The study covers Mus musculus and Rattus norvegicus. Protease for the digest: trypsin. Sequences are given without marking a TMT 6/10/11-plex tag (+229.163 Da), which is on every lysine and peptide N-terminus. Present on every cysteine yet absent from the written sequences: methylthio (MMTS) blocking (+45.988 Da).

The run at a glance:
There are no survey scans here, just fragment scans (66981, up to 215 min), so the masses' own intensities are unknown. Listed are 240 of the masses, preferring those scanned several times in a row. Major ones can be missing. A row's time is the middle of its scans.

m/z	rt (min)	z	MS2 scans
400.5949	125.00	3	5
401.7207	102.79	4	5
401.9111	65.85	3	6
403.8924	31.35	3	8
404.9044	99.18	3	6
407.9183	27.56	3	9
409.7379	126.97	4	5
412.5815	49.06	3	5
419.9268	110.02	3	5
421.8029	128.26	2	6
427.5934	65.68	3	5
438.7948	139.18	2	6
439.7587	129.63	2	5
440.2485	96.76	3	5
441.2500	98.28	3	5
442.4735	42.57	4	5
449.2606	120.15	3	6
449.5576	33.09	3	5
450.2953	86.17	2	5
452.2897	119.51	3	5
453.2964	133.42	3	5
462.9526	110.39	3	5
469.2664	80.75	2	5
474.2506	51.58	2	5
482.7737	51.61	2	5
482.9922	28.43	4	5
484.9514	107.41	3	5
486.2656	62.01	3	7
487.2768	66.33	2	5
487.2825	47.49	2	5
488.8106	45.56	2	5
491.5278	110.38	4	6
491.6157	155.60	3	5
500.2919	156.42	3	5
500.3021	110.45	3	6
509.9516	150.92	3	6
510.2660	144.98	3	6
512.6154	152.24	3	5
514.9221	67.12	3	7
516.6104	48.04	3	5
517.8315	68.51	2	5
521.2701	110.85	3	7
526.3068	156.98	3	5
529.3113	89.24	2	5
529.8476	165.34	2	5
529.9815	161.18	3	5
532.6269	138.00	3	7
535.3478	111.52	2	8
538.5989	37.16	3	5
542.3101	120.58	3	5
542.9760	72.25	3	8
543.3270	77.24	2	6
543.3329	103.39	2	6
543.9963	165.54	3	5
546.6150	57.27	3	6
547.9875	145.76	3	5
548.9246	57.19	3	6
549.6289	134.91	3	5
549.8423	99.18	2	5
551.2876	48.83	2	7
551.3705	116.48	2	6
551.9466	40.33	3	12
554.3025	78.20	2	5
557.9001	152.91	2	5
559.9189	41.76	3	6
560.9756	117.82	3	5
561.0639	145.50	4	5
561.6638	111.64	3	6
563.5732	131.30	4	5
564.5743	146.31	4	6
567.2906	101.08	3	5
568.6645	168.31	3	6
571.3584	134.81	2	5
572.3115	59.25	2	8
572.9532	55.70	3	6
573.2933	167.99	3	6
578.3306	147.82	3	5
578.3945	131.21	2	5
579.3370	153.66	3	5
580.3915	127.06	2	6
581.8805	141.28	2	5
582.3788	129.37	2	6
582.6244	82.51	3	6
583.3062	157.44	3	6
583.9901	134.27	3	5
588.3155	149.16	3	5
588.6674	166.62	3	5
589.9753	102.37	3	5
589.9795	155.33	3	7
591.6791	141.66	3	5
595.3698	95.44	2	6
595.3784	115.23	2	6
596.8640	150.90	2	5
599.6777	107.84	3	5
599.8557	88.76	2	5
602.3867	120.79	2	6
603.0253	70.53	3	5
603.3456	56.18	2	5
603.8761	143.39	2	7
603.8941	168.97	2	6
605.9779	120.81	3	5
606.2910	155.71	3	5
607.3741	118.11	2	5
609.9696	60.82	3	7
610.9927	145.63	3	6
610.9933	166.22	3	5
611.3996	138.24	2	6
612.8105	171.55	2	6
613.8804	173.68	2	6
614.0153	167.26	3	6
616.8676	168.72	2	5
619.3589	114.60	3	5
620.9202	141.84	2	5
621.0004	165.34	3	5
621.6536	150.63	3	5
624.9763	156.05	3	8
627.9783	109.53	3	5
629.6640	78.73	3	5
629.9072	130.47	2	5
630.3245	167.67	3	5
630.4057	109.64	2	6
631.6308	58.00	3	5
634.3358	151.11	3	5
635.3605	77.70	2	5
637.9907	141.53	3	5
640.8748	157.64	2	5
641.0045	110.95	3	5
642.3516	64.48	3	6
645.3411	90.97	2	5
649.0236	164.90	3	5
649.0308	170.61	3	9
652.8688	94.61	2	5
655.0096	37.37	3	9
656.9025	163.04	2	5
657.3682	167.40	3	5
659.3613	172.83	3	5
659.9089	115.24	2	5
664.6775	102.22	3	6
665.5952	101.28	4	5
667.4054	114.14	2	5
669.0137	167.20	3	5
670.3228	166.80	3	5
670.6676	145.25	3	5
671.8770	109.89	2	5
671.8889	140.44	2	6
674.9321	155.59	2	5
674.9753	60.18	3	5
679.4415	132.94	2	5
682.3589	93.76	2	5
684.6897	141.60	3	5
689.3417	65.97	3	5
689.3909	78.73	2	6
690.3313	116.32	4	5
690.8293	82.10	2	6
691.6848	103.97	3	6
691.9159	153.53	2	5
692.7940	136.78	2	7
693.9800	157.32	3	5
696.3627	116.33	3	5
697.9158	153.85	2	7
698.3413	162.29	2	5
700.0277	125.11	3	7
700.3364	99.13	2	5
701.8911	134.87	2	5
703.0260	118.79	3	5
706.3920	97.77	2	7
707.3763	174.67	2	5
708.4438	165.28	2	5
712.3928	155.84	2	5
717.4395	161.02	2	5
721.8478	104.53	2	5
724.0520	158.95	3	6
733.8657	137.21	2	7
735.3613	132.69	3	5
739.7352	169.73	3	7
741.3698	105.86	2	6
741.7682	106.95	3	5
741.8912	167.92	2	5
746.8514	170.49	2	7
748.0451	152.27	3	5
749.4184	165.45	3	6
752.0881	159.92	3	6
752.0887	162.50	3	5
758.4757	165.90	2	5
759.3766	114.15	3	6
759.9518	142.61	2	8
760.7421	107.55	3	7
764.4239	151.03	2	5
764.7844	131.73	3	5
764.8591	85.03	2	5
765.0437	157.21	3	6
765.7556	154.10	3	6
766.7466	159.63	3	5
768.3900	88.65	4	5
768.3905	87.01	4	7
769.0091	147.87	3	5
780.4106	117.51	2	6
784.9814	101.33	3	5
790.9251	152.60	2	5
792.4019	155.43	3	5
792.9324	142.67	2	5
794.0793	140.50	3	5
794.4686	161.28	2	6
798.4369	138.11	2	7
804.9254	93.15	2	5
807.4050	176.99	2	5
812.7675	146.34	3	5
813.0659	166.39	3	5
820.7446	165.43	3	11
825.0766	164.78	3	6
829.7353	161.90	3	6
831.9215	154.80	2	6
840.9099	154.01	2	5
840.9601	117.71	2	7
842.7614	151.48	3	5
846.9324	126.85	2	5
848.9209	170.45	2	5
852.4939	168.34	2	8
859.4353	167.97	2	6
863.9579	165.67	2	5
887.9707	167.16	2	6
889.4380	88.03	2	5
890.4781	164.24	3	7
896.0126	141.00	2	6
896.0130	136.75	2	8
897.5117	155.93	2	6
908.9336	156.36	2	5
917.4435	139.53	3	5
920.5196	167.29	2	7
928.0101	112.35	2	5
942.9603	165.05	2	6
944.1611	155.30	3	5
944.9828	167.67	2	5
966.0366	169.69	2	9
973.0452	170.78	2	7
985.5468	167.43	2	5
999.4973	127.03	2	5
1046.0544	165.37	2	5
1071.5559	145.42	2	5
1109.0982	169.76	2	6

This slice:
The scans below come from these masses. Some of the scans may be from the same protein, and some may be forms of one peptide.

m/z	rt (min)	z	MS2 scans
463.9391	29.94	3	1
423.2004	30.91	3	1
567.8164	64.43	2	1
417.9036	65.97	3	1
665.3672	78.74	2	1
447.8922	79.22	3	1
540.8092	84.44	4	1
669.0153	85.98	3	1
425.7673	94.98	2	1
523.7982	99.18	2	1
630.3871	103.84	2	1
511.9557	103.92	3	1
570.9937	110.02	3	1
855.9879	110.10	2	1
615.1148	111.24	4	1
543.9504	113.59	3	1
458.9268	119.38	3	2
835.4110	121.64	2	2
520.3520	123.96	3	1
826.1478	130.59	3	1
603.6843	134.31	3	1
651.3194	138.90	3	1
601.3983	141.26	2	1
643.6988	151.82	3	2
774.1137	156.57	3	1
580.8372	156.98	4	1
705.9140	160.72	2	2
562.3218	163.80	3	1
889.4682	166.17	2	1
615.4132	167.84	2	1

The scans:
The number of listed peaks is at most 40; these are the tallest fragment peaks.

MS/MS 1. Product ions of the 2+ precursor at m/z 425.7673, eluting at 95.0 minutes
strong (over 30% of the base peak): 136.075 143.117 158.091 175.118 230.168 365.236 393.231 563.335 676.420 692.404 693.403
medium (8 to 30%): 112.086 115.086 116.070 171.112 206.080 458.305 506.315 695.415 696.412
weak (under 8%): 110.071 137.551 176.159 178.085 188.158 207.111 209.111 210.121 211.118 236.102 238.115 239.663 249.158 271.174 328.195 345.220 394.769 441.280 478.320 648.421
Assignment: no reliable match

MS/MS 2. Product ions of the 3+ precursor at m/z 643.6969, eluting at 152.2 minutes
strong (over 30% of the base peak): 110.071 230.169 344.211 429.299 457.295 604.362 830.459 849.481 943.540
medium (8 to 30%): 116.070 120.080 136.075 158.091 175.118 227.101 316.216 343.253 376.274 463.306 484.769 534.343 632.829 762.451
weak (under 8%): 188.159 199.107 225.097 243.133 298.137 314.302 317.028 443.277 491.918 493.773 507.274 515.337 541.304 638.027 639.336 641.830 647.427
Assignment: NIFPEIHSDLASK
Est. probability: 99%
Protein: Rho GTPase-activating protein 17 (Arhgap17, Q99N37, Rattus norvegicus)
Annotation:
  230.169 cleaved tag
  110.071 immonium H
  344.211 b1
  457.295 b2
  830.459 b5
  849.481 y6
  943.540 b6
  429.299 a2
  604.362 b3
  534.343 y3
  463.306 y2
  120.080 immonium F
  376.274 y1
  484.769 y7-H2O++
  762.451 y5
  316.216 a1
  227.101 internal-PE
  632.829 b9-H2O++
  638.027 parent-NH3+++
  493.773 y7++
  641.830 b9++
  243.133 internal-EI
  647.427 y4
  199.107 internal-PE-CO
  225.097 internal-HS

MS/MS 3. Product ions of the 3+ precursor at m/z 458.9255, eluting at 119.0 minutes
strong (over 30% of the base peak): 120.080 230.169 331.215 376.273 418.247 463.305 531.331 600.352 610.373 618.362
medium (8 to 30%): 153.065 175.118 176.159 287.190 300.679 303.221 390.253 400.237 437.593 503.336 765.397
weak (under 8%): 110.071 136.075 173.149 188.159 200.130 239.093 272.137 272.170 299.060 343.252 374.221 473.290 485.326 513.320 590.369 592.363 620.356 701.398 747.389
Assignment: TSLSM[+15.9949]FSK
Est. probability: 99%
Protein: Sorting nexin-2 (Snx2, Q9CWK8, Mus musculus)
Annotation:
  463.305 y2
  230.169 cleaved tag
  600.352 b4-H2O
  418.247 b2
  120.080 immonium F
  376.273 y1
  610.373 y3
  531.331 b3
  618.362 b4
  331.215 b1
  503.336 a3
  390.253 a2
  400.237 b2-H2O
  765.397 b5
  437.593 parent-CH4SO+++
  303.221 a1
  513.320 b3-H2O
  590.369 a4
  701.398 b5-CH4SO
  592.363 y3-H2O
  747.389 b5-H2O

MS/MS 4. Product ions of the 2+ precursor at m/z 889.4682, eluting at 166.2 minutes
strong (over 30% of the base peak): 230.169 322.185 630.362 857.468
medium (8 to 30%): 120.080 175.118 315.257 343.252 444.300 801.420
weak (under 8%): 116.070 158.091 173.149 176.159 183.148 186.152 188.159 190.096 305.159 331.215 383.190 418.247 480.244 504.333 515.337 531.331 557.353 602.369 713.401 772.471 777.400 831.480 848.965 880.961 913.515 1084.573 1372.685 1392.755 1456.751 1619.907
Assignment: LTADM[+15.9949]ISPPLGDFR
Est. probability: 99%
Protein: Cdc42 effector protein 1 (Cdc42ep1, A1A5P0, Rattus norvegicus)
Annotation:
  857.468 parent-CH4SO++
  230.169 cleaved tag
  322.185 y2
  630.362 b4
  343.252 b1
  175.118 y1
  315.257 a1
  120.080 immonium F
  444.300 b2
  801.420 y7
  1392.755 b12-CH4SO
  305.159 y2-NH3
  602.369 a4
  713.401 b5-CH4SO
  158.091 y1-NH3
  1084.573 y10-CH4SO
  913.515 b7-CH4SO
  383.190 internal-PLGD
  480.244 internal-PPLGD
  515.337 b3
  777.400 b5
  1456.751 b12
  880.961 parent-NH3++

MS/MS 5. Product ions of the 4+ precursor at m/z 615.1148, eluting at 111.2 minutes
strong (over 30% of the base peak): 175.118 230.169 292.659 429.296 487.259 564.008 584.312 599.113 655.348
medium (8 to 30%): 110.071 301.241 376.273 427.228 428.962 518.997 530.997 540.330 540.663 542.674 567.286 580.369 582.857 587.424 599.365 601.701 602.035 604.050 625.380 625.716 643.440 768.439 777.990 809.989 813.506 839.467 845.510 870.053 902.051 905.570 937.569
Assignment: KLKLDM[+15.9949]GEALAPPSQR
Est. probability: 99%
Protein: Proline-, glutamic acid- and leucine-rich protein 1 (Pelp1, Q56B11, Rattus norvegicus)
Annotation:
  230.169 cleaved tag
  584.312 y5
  487.259 y4
  564.008 b9+++
  292.659 y5++
  655.348 y6
  599.113 parent-CH4SO++++
  175.118 y1
  429.296 b5+++
  599.365 parent-CH4SO++++ isotope
  540.663 b8+++ isotope
  602.035 b10+++ isotope
  643.440 b5++
  625.716 b11+++ isotope
  601.701 b10+++
  540.330 b8+++
  937.569 b11++
  845.510 b9++
  902.051 b10++
  567.286 y5-NH3
  625.380 b11+++
  839.467 y8
  768.439 y7
  587.424 b1
  809.989 b8++

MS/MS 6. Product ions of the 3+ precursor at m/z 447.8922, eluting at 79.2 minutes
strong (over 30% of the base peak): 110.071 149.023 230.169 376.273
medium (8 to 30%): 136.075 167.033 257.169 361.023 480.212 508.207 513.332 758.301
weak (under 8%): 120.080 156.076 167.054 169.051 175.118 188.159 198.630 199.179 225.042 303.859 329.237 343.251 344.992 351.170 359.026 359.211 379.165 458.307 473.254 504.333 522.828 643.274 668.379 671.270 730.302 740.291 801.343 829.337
Assignment: CEYSAHK
Est. probability: 99%
Protein: Adipose-secreted signaling protein (Adissp, Q4KM45, Rattus norvegicus)
Annotation:
  230.169 cleaved tag
  110.071 immonium H
  376.273 y1
  508.207 b2
  136.075 immonium Y
  257.169 y2++
  758.301 b4
  513.332 y2
  480.212 a2
  671.270 b3
  829.337 b5
  379.165 b1
  351.170 a1
  740.291 b4-H2O
  643.274 a3
  801.343 a5
  730.302 a4
  473.254 y6-H2O++

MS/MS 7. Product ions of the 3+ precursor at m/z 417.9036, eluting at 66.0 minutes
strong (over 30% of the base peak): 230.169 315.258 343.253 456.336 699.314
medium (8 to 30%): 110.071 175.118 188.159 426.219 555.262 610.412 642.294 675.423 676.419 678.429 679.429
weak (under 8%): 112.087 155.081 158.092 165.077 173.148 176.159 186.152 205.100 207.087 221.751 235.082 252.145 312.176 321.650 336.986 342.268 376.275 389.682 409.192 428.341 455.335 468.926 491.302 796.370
Assignment: LLPGSENHR
Est. probability: 99%
Protein: Proline-, glutamic acid- and leucine-rich protein 1 (Pelp1, Q56B11, Rattus norvegicus)
Annotation:
  230.169 cleaved tag
  456.336 b2
  343.253 b1
  315.258 a1
  699.314 y6
  175.118 y1
  110.071 immonium H
  679.429 b5-H2O
  426.219 y3
  610.412 b4
  555.262 y4
  642.294 y5
  428.341 a2
  312.176 y2
  389.682 y7-H2O++
  155.081 internal-PG
  409.192 y3-NH3
  321.650 y5++
  796.370 y7
  158.092 y1-NH3
  112.087 immonium R-NH3
  205.100 y3-NH3++

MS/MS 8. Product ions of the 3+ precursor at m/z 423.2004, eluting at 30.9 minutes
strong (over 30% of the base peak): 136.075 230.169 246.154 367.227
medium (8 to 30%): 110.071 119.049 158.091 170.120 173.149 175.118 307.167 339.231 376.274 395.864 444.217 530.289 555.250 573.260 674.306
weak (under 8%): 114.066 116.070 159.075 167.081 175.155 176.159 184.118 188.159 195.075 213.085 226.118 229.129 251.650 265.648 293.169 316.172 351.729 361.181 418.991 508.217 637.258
Assignment: HYTEM[+15.9949]DAR
Est. probability: 99%
Protein: Cdc42 effector protein 1 (Cdc42ep1, A1A5P0, Rattus norvegicus)
Annotation:
  230.169 cleaved tag
  136.075 immonium Y
  367.227 b1
  246.154 y2
  175.118 y1
  339.231 a1
  110.071 immonium H
  307.167 b3-H2O++
  573.260 y5-CH4SO
  674.306 y6-CH4SO
  158.091 y1-NH3
  530.289 b2
  444.217 y4-CH4SO
  361.181 y3
  184.118 b1++
  316.172 b3++
  229.129 y2-NH3
  637.258 y5
  265.648 b2++
  508.217 y4

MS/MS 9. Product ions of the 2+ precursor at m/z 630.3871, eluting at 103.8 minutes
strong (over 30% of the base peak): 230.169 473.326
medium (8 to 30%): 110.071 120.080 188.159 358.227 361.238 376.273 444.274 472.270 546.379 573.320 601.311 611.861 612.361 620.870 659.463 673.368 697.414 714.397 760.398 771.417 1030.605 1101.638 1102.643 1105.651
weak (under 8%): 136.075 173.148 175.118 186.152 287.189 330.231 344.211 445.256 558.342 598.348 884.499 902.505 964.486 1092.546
Assignment: GGQELGLK
Est. probability: 99%
Protein: Leucine carboxyl methyltransferase 1 (Lcmt1, Q6P4Z6, Rattus norvegicus)
Annotation:
  230.169 cleaved tag
  376.273 y1
  601.311 b4
  573.320 a4
  444.274 a3
  472.270 b3
  771.417 b6
  546.379 y3
  714.397 b5
  659.463 y4
  287.189 b1
  884.499 b7
  344.211 b2
  330.231 y4++

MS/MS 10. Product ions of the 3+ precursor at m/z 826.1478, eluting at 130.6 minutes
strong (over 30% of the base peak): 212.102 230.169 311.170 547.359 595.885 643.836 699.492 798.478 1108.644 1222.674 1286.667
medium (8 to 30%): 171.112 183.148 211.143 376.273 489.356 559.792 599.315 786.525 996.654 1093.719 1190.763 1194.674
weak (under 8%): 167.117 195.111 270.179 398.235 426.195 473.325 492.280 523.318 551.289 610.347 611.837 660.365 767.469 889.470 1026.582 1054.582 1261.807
Assignment: RM[+15.9949]ASPAATSPAPPPISPIIK
Est. probability: 90%
Protein: Cdc42 effector protein 1 (Cdc42ep1, A1A5P0, Rattus norvegicus)
Annotation:
  595.885 y9++
  643.836 b11++
  547.359 y8++
  699.492 y4
  230.169 cleaved tag
  1286.667 b11
  1222.674 b11-CH4SO
  1093.719 y8
  376.273 y1
  489.356 y2
  1190.763 y9
  996.654 y7
  183.148 internal-PI-CO
  786.525 y5
  559.792 b9++
  211.143 internal-PI
  599.315 b10-H2O++
  167.117 internal-PP-CO
  195.111 internal-PP
  1054.582 b9-CH4SO
  889.470 b16++
  492.280 internal-PPPIS
  1261.807 y10

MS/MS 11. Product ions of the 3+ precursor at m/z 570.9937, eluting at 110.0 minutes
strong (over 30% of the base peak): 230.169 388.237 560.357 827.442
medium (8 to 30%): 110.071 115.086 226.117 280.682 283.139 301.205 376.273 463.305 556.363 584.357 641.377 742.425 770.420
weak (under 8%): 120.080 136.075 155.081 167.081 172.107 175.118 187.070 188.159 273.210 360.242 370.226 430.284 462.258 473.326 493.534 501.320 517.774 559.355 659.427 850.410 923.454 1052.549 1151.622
Assignment: ASPVGEGPQVPSK
Est. probability: 99%
Protein: Cdc42 effector protein 1 (Cdc42ep1, A1A5P0, Rattus norvegicus)
Annotation:
  560.357 y3
  230.169 cleaved tag
  827.442 b7
  388.237 b2
  770.420 b6
  584.357 b4
  463.305 y2
  376.273 y1
  226.117 internal-PQ
  641.377 b5
  301.205 b1
  280.682 y3++
  283.139 internal-GPQ
  556.363 a4
  742.425 a6
  273.210 a1
  659.427 y4
  155.081 internal-GP
  360.242 a2
  370.226 b2-H2O
  1052.549 b9
  1151.622 b10
  187.070 internal-GE

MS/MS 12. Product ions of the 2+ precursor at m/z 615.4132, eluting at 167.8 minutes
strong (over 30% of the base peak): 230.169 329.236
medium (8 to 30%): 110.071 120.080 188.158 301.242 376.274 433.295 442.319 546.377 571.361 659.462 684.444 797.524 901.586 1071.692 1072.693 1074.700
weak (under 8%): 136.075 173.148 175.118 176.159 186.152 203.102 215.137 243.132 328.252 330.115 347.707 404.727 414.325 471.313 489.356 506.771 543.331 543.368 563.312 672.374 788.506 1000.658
Assignment: VLELLGK
Est. probability: 50%
Other contenders: VLEILGK (prob. 50%)
Protein: Phenylalanine--tRNA ligase, mitochondrial (Fars2, Q6AYQ3, Rattus norvegicus)
Annotation for the leading candidate:
  230.169 cleaved tag
  329.236 b1
  571.361 b3
  301.242 a1
  433.295 y2
  901.586 y6
  442.319 b2
  376.274 y1
  659.462 y4
  684.444 b4
  546.377 y3
  797.524 b5
  788.506 y5
  243.132 internal-LE
  543.368 a3
  215.137 internal-LE-CO
  414.325 a2

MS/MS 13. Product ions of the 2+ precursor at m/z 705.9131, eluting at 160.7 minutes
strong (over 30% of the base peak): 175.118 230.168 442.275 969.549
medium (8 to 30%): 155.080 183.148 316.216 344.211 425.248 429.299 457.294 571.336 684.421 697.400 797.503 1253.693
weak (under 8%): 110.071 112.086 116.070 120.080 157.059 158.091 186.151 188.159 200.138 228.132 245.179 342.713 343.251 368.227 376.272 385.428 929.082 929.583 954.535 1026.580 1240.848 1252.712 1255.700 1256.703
Assignment: NINLLGDGPLR
Est. probability: 99%
Protein: Proline-, glutamic acid- and leucine-rich protein 1 (Pelp1, Q56B11, Rattus norvegicus)
Annotation:
  442.275 y4
  969.549 b7
  230.168 cleaved tag
  175.118 y1
  344.211 b1
  571.336 b3
  155.080 internal-GP
  457.294 b2
  697.400 parent-NH3++
  797.503 b5
  684.421 b4
  429.299 a2
  425.248 y4-NH3
  316.216 a1
  228.132 internal-IN
  368.227 y3-NH3
  1026.580 b8
  200.138 internal-IN-CO
  112.086 immonium R-NH3
  954.535 y9
  158.091 y1-NH3

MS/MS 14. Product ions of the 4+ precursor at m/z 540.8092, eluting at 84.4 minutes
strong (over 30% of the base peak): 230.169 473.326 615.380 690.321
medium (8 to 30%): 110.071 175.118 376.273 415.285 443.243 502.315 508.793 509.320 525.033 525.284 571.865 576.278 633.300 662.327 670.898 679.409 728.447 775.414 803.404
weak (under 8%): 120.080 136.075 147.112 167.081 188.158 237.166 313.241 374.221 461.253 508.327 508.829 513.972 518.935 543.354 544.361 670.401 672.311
Assignment: GSSDGGLQSGKPSAPK
Est. probability: 99%
Protein: Proline-, glutamic acid- and leucine-rich protein 1 (Pelp1, Q56B11, Rattus norvegicus)
Annotation:
  230.169 cleaved tag
  690.321 b6
  473.326 y2
  615.380 y8++
  376.273 y1
  728.447 y5
  576.278 b4
  633.300 b5
  571.865 y7++
  803.404 b7
  679.409 y9++
  670.898 y9-NH3++
  662.327 a6
  502.315 internal-SGK
  415.285 internal-GK
  775.414 a7
  443.243 b3-H2O
  374.221 b2
  237.166 y2++
  544.361 y3
  543.354 y6++
  461.253 b3
  672.311 b6-H2O
  670.401 y9-H2O++

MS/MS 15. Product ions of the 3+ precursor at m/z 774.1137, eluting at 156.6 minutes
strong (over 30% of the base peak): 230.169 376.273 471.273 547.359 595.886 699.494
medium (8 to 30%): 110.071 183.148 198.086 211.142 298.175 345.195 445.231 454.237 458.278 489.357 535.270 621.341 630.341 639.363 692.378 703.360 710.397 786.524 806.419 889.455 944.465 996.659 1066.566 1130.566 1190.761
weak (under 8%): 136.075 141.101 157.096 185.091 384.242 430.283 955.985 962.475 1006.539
Compared with scan 10, this peptide measures about 156.10 Da lighter. The peaks in common include scan 10's y1, y2, y4, y5, y7, y8++, y9 and y9++. Shifted by that mass: scan 10's b11 to 1130.566 (b10 here).
Assignment: M[+15.9949]ASPAATSPAPPPISPIIK
Est. probability: 99%
Protein: Cdc42 effector protein 1 (Cdc42ep1, A1A5P0, Rattus norvegicus)
Annotation:
  230.169 cleaved tag
  595.886 y9++
  547.359 y8++
  699.494 y4
  376.273 y1
  471.273 b3-CH4SO
  1190.761 y9
  183.148 internal-PI-CO
  1130.566 b10
  489.357 y2
  1066.566 b10-CH4SO
  298.175 internal-PIS
  535.270 b3
  703.360 b5
  786.524 y5
  639.363 b5-CH4SO
  944.465 b8-H2O
  710.397 b6-CH4SO
  996.659 y7
  211.142 internal-PI
  157.096 internal-SP-CO
  962.475 b8
  185.091 internal-SP
  384.242 b2-CH4SO

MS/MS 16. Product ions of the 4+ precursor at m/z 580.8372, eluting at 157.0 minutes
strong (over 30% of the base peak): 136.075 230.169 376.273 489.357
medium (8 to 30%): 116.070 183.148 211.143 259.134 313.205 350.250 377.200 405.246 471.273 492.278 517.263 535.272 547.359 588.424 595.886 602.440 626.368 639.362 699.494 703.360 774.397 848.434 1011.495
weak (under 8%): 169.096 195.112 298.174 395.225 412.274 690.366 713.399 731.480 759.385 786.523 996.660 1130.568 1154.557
Same neutral mass as scan 15, in a different charge state and at about the same time. Recurring here: that scan's b10, y1, y2, y4, y5, y7, y8++ and y9++.
Assignment: M[+15.9949]ASPAATSPAPPPISPIIK
Est. probability: 99%
Protein: Cdc42 effector protein 1 (Cdc42ep1, A1A5P0, Rattus norvegicus)
Annotation:
  489.357 y2
  376.273 y1
  230.169 cleaved tag
  699.494 y4
  595.886 y9++
  183.148 internal-PI-CO
  535.272 b3
  703.360 b5
  774.397 b6
  602.440 y3
  211.143 internal-PI
  350.250 y4++
  471.273 b3-CH4SO
  639.362 b5-CH4SO
  547.359 y8++
  377.200 b1
  492.278 internal-PPPIS
  405.246 internal-PPPI
  517.263 b3-H2O
  786.523 y5
  195.112 internal-PP
  298.174 internal-PIS
  996.660 y7
  169.096 internal-PA
  1130.568 b10
  395.225 internal-PPIS

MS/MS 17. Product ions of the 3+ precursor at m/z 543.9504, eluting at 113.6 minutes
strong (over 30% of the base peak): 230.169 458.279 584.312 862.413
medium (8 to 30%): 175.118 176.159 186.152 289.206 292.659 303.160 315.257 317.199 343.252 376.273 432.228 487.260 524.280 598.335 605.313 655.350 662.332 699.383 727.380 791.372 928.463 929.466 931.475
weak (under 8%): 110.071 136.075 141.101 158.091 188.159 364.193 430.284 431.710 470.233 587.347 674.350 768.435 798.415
Compared with scan 5, the neutral mass is about 827.60 Da lighter. Recurring here: that scan's y1, y4, y5, y5++, y6 and y7.
Assignment: LDM[+15.9949]GEALAPPSQR
Est. probability: 99%
Protein: Proline-, glutamic acid- and leucine-rich protein 1 (Pelp1, Q56B11, Rattus norvegicus)
Annotation:
  230.169 cleaved tag
  584.312 y5
  862.413 b6
  458.279 b2
  175.118 y1
  487.260 y4
  655.350 y6
  727.380 b5-CH4SO
  791.372 b5
  292.659 y5++
  605.313 b3
  662.332 b4
  343.252 b1
  315.257 a1
  598.335 b4-CH4SO
  430.284 a2
  768.435 y7
  158.091 y1-NH3
  470.233 y4-NH3
  798.415 b6-CH4SO

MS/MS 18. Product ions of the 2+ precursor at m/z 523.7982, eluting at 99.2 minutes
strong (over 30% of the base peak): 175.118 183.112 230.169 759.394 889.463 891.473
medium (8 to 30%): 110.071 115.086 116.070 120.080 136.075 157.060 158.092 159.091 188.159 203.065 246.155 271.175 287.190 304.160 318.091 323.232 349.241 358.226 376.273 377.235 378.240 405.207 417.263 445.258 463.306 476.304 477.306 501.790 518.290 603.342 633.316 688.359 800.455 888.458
Assignment: GASWGAIR
Est. probability: 99%
Protein: Cdc42 effector protein 1 (Cdc42ep1, A1A5P0, Rattus norvegicus)
Annotation:
  175.118 y1
  230.169 cleaved tag
  759.394 b6
  158.092 y1-NH3
  688.359 b5
  445.258 b3
  159.091 immonium W
  358.226 b2
  287.190 b1
  417.263 a3
  271.175 y2-NH3

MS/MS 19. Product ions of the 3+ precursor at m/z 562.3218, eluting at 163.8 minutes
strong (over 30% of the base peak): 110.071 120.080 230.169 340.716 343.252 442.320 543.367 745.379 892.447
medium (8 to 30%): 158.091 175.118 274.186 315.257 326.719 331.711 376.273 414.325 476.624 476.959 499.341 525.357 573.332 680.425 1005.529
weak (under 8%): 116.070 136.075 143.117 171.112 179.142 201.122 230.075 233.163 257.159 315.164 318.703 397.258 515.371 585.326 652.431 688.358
Assignment: LVTHLFGDGLEVR
Est. probability: 99%
Protein: Phenylalanine--tRNA ligase, mitochondrial (Fars2, Q6AYQ3, Rattus norvegicus)
Annotation:
  110.071 immonium H
  230.169 cleaved tag
  543.367 b3
  343.252 b1
  892.447 y8
  442.320 b2
  340.716 b4++
  745.379 y7
  120.080 immonium F
  573.332 y5
  680.425 b4
  274.186 y2
  525.357 b3-H2O
  175.118 y1
  315.257 a1
  1005.529 y9
  331.711 b4-H2O++
  414.325 a2
  158.091 y1-NH3
  397.258 b5++
  652.431 a4
  171.112 internal-GL
  143.117 internal-GL-CO
  257.159 y2-NH3
  515.371 a3
  585.326 b9++
  688.358 y6
  201.122 internal-VT
  230.075 internal-GDG

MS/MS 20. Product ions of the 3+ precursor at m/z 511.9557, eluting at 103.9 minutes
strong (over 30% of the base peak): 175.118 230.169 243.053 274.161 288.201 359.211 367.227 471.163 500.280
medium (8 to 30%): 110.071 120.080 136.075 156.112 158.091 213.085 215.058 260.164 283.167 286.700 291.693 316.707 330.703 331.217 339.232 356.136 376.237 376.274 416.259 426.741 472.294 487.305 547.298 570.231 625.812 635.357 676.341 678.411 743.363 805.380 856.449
Assignment: HPTLLQDPDLR
Est. probability: 99%
Protein: Sorting nexin-2 (Snx2, Q9CWK8, Mus musculus)
Annotation:
  230.169 cleaved tag
  288.201 y2
  367.227 b1
  175.118 y1
  500.280 y4
  274.161 b3-H2O++
  339.232 a1
  110.071 immonium H
  158.091 y1-NH3
  213.085 internal-DP
  678.411 b4
  283.167 b3++
  743.363 y6
  856.449 y7
  330.703 b4-H2O++

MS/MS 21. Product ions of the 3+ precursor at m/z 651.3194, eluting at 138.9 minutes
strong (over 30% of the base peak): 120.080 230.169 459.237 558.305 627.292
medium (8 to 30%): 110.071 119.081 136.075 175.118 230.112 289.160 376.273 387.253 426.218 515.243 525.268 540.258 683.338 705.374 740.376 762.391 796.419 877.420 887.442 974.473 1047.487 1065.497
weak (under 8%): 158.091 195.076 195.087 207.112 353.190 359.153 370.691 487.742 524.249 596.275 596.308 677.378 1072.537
Assignment: GGDVFGDTSFLSNHGGR
Est. probability: 99%
Protein: Cdc42 effector protein 1 (Cdc42ep1, A1A5P0, Rattus norvegicus)
Annotation:
  120.080 immonium F
  459.237 b3
  558.305 b4
  627.292 y6
  230.169 cleaved tag
  740.376 y7
  110.071 immonium H
  877.420 b7
  705.374 b5
  887.442 y8
  974.473 y9
  1047.487 b9-H2O
  762.391 b6
  175.118 y1
  289.160 y3
  426.218 y4
  1065.497 b9
  540.258 y5
  158.091 y1-NH3
  195.087 internal-HG
  370.691 y7++
  487.742 y9++
  677.378 a5

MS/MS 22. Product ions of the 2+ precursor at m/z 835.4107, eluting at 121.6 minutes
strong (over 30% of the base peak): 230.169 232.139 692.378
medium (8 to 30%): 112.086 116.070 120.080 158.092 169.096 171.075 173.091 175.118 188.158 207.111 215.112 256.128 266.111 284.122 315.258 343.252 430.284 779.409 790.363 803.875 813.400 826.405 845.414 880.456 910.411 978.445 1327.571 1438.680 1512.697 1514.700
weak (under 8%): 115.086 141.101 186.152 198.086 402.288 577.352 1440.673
Assignment: LSFDSTPASSTDGR
Est. probability: 99%
Protein: Cdc42 effector protein 1 (Cdc42ep1, A1A5P0, Rattus norvegicus)
Annotation:
  230.169 cleaved tag
  232.139 y2
  692.378 b4
  343.252 b1
  978.445 y10
  315.258 a1
  1438.680 b12
  158.092 y1-NH3
  880.456 b6
  175.118 y1
  430.284 b2
  790.363 y8
  826.405 parent-H2O++
  1327.571 y13
  169.096 internal-PA
  120.080 immonium F
  256.128 internal-PAS
  112.086 immonium R-NH3
  215.112 y2-NH3
  779.409 b5
  402.288 a2
  141.101 internal-PA-CO
  577.352 b3

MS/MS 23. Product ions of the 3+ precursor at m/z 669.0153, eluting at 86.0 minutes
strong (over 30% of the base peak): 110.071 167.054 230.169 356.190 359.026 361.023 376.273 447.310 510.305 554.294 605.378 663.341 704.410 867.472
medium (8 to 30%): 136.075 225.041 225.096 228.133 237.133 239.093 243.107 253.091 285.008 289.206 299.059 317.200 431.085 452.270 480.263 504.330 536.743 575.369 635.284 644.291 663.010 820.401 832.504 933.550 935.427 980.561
Assignment: SYPQDDHTNLTQK
Est. probability: 99%
Protein: Phenylalanine--tRNA ligase, mitochondrial (Fars2, Q6AYQ3, Rattus norvegicus)
Annotation:
  230.169 cleaved tag
  110.071 immonium H
  376.273 y1
  663.341 parent-NH3+++
  605.378 y3
  480.263 b2
  935.427 b6
  663.010 parent-H2O+++
  136.075 immonium Y
  317.200 b1
  832.504 y5
  820.401 b5
  933.550 y6
  536.743 b7++
  452.270 a2
  644.291 b9++
  504.330 y2
  635.284 b9-H2O++
  289.206 a1

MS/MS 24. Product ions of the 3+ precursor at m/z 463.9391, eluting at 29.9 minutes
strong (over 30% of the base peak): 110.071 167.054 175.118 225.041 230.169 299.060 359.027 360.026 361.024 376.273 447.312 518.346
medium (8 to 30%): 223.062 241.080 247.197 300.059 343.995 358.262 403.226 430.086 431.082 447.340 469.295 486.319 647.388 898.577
Assignment: not identified

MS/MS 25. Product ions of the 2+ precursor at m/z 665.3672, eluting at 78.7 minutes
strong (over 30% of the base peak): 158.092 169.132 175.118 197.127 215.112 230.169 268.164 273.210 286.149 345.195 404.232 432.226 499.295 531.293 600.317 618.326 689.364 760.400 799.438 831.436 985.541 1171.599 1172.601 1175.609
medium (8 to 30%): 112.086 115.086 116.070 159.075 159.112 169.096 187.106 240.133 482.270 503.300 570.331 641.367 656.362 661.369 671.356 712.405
Assignment: DSVSAAAPVAGR
Est. probability: 99%
Protein: Rho GTPase-activating protein 17 (Arhgap17, Q99N37, Rattus norvegicus)
Annotation:
  831.436 b7
  760.400 b6
  618.326 b4
  169.132 internal-PV-CO
  345.195 b1
  689.364 b5
  230.169 cleaved tag
  175.118 y1
  531.293 b3
  432.226 b2
  985.541 y11
  158.092 y1-NH3
  799.438 y9
  197.127 internal-PV
  404.232 a2
  268.164 internal-APV
  600.317 b4-H2O
  499.295 y5
  286.149 y3-NH3
  215.112 y2-NH3
  656.362 parent-H2O++
  159.075 internal-SA
  169.096 internal-AP
  503.300 a3
  661.369 a5
  641.367 y7
  482.270 y5-NH3
  712.405 y8
  112.086 immonium R-NH3
  671.356 b5-H2O
  240.133 internal-AAP
  187.106 internal-SV
  570.331 y6
  159.112 internal-SV-CO

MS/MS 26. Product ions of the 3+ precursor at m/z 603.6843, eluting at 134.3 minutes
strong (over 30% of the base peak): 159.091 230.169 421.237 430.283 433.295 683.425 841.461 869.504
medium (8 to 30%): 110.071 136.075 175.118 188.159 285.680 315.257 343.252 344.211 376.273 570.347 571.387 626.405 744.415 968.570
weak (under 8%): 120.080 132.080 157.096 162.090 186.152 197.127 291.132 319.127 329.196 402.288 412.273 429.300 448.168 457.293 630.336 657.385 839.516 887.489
Assignment: LSPVGWVPSSHGK
Est. probability: 99%
Protein: Cdc42 effector protein 1 (Cdc42ep1, A1A5P0, Rattus norvegicus)
Annotation:
  230.169 cleaved tag
  159.091 immonium W
  433.295 y2
  683.425 b5
  841.461 y6
  421.237 y6++
  430.283 b2
  869.504 b6
  110.071 immonium H
  343.252 b1
  626.405 b4
  376.273 y1
  315.257 a1
  968.570 b7
  285.680 y3++
  570.347 y3
  744.415 y5
  657.385 y4
  412.273 b2-H2O
  402.288 a2
  329.196 y4++
  157.096 internal-VG
  197.127 internal-PV

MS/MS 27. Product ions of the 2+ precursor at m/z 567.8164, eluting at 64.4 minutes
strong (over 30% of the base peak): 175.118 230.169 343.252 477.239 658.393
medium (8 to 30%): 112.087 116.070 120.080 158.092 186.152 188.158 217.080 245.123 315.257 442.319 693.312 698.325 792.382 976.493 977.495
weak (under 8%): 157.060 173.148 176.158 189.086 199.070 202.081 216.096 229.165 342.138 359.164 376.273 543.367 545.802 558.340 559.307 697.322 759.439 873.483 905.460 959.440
Assignment: IVTDTNSR
Est. probability: 99%
Protein: Rho GTPase-activating protein 17 (Arhgap17, Q99N37, Rattus norvegicus)
Annotation:
  230.169 cleaved tag
  477.239 y4
  658.393 b4
  343.252 b1
  175.118 y1
  792.382 y7
  315.257 a1
  158.092 y1-NH3
  442.319 b2
  245.123 y2-NH3
  112.087 immonium R-NH3
  217.080 internal-TD
  693.312 y6
  873.483 b6
  559.307 parent-NH3++
  543.367 b3
  759.439 b5
  202.081 internal-NS
  216.096 internal-TN
  359.164 y3-NH3
  189.086 internal-TD-CO
  199.070 internal-TD-H2O

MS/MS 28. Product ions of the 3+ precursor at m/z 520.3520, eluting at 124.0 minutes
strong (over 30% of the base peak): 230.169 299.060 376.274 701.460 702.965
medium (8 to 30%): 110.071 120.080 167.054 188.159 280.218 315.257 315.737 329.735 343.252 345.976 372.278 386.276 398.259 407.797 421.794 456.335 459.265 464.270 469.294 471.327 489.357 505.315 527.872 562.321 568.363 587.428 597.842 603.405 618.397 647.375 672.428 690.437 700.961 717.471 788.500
Assignment: KALAVLEK
Est. probability: 95%
Protein: Rho GTPase-activating protein 17 (Arhgap17, Q99N37, Rattus norvegicus) (or a close relative)
Annotation:
  230.169 cleaved tag
  376.274 y1
  386.276 b3++
  421.794 b4++
  505.315 y2
  618.397 y3
  329.735 b2++
  471.327 b5++
  788.500 y5
  717.471 y4
  527.872 b6++
  587.428 b1

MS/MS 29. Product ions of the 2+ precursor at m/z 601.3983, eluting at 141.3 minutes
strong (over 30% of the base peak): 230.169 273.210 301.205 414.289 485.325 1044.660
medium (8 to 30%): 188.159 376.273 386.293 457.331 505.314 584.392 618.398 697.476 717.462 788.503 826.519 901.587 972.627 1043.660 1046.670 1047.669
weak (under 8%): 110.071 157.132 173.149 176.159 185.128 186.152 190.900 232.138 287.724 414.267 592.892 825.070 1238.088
Compared with scan 28, this peptide measures about 357.25 Da lighter. Recurring here: scan 28's y1, y2, y3, y4 and y5.
Assignment: ALAVLEK
Est. probability: 95%
Protein: Rho GTPase-activating protein 17 (Arhgap17, Q99N37, Rattus norvegicus) (or a close relative)
Annotation:
  230.169 cleaved tag
  301.205 b1
  485.325 b3
  414.289 b2
  273.210 a1
  584.392 b4
  788.503 y5
  717.462 y4
  618.398 y3
  376.273 y1
  505.314 y2
  386.293 a2
  901.587 y6
  697.476 b5
  826.519 b6
  457.331 a3
  185.128 internal-LA
  157.132 internal-LA-CO

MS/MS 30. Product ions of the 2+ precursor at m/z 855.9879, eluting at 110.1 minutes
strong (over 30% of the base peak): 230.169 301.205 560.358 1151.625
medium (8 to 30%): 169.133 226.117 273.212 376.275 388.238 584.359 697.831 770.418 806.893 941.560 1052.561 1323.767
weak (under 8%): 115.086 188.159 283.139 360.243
The same neutral mass as scan 11, at another charge and at about the same time. The peaks in common include that scan's b1, b2, b4, b6, b9, b10, y1 and y3.
Assignment: ASPVGEGPQVPSK
Est. probability: 99%
Protein: Cdc42 effector protein 1 (Cdc42ep1, A1A5P0, Rattus norvegicus)
Annotation:
  230.169 cleaved tag
  560.358 y3
  301.205 b1
  1151.625 b10
  388.238 b2
  584.359 b4
  273.212 a1
  941.560 y7
  376.275 y1
  770.418 b6
  1052.561 b9
  226.117 internal-PQ
  360.243 a2
  283.139 internal-GPQ

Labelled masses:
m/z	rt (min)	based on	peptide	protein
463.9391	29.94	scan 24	unassigned	-
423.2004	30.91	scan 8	HYTEM[+15.9949]DAR	Cdc42ep1
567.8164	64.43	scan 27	IVTDTNSR	Arhgap17
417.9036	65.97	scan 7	LLPGSENHR	Pelp1
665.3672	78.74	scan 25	DSVSAAAPVAGR	Arhgap17
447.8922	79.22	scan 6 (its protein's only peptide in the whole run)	CEYSAHK	Adissp (rests on one peptide)
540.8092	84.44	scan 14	GSSDGGLQSGKPSAPK	Pelp1
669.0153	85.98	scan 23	SYPQDDHTNLTQK	Fars2
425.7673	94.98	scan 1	unassigned	-
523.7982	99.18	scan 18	GASWGAIR	Cdc42ep1
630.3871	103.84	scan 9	GGQELGLK	Lcmt1
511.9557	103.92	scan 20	HPTLLQDPDLR	Snx2
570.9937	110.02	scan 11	ASPVGEGPQVPSK	Cdc42ep1
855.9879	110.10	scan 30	ASPVGEGPQVPSK	Cdc42ep1
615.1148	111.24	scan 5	KLKLDM[+15.9949]GEALAPPSQR	Pelp1
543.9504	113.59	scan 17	LDM[+15.9949]GEALAPPSQR	Pelp1
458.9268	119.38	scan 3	TSLSM[+15.9949]FSK	Snx2
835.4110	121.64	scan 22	LSFDSTPASSTDGR	Cdc42ep1
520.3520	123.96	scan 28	KALAVLEK	Arhgap17 (or a close relative)
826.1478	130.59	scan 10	RM[+15.9949]ASPAATSPAPPPISPIIK	Cdc42ep1
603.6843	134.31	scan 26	LSPVGWVPSSHGK	Cdc42ep1
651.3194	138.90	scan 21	GGDVFGDTSFLSNHGGR	Cdc42ep1
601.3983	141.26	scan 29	ALAVLEK	Arhgap17 (or a close relative)
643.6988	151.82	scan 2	NIFPEIHSDLASK	Arhgap17
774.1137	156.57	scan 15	M[+15.9949]ASPAATSPAPPPISPIIK	Cdc42ep1
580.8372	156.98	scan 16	M[+15.9949]ASPAATSPAPPPISPIIK	Cdc42ep1
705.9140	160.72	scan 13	NINLLGDGPLR	Pelp1
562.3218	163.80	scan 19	LVTHLFGDGLEVR	Fars2
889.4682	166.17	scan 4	LTADM[+15.9949]ISPPLGDFR	Cdc42ep1
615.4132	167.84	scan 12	VLELLGK (I or L uncertain)	Fars2

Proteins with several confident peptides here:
- Scans 2, 25, 27, 28 and 29: 5 peptides of Rho GTPase-activating protein 17 (Arhgap17, Q99N37, Rattus norvegicus). These scans cover residues 225-232, 581-592, 813-820 and 827-839 of its 858 residues. 2 of the peptides could also come from a close relative.
- Scans 3 and 20: 2 peptides of Sorting nexin-2 (Snx2, Q9CWK8, Mus musculus). These scans cover residues 168-175 and 249-259 of its 519 residues.
- Scans 4, 8, 10, 11, 15, 16, 18, 21, 22, 26 and 30: 9 peptides of Cdc42 effector protein 1 (Cdc42ep1, A1A5P0, Rattus norvegicus). These scans cover residues 18-30, 33-46, 54-70, 98-117, 138-151, 297-309, 316-323 and 327-334 of its 388 residues.
- Scans 5, 7, 13, 14 and 17: 5 peptides of Proline-, glutamic acid- and leucine-rich protein 1 (Pelp1, Q56B11, Rattus norvegicus). These scans cover residues 356-366, 481-512 and 735-743 of its 1130 residues.
- Scans 12, 19 and 23: 3 peptides of Phenylalanine--tRNA ligase, mitochondrial (Fars2, Q6AYQ3, Rattus norvegicus). These scans cover residues 50-69 and 250-262 of its 472 residues.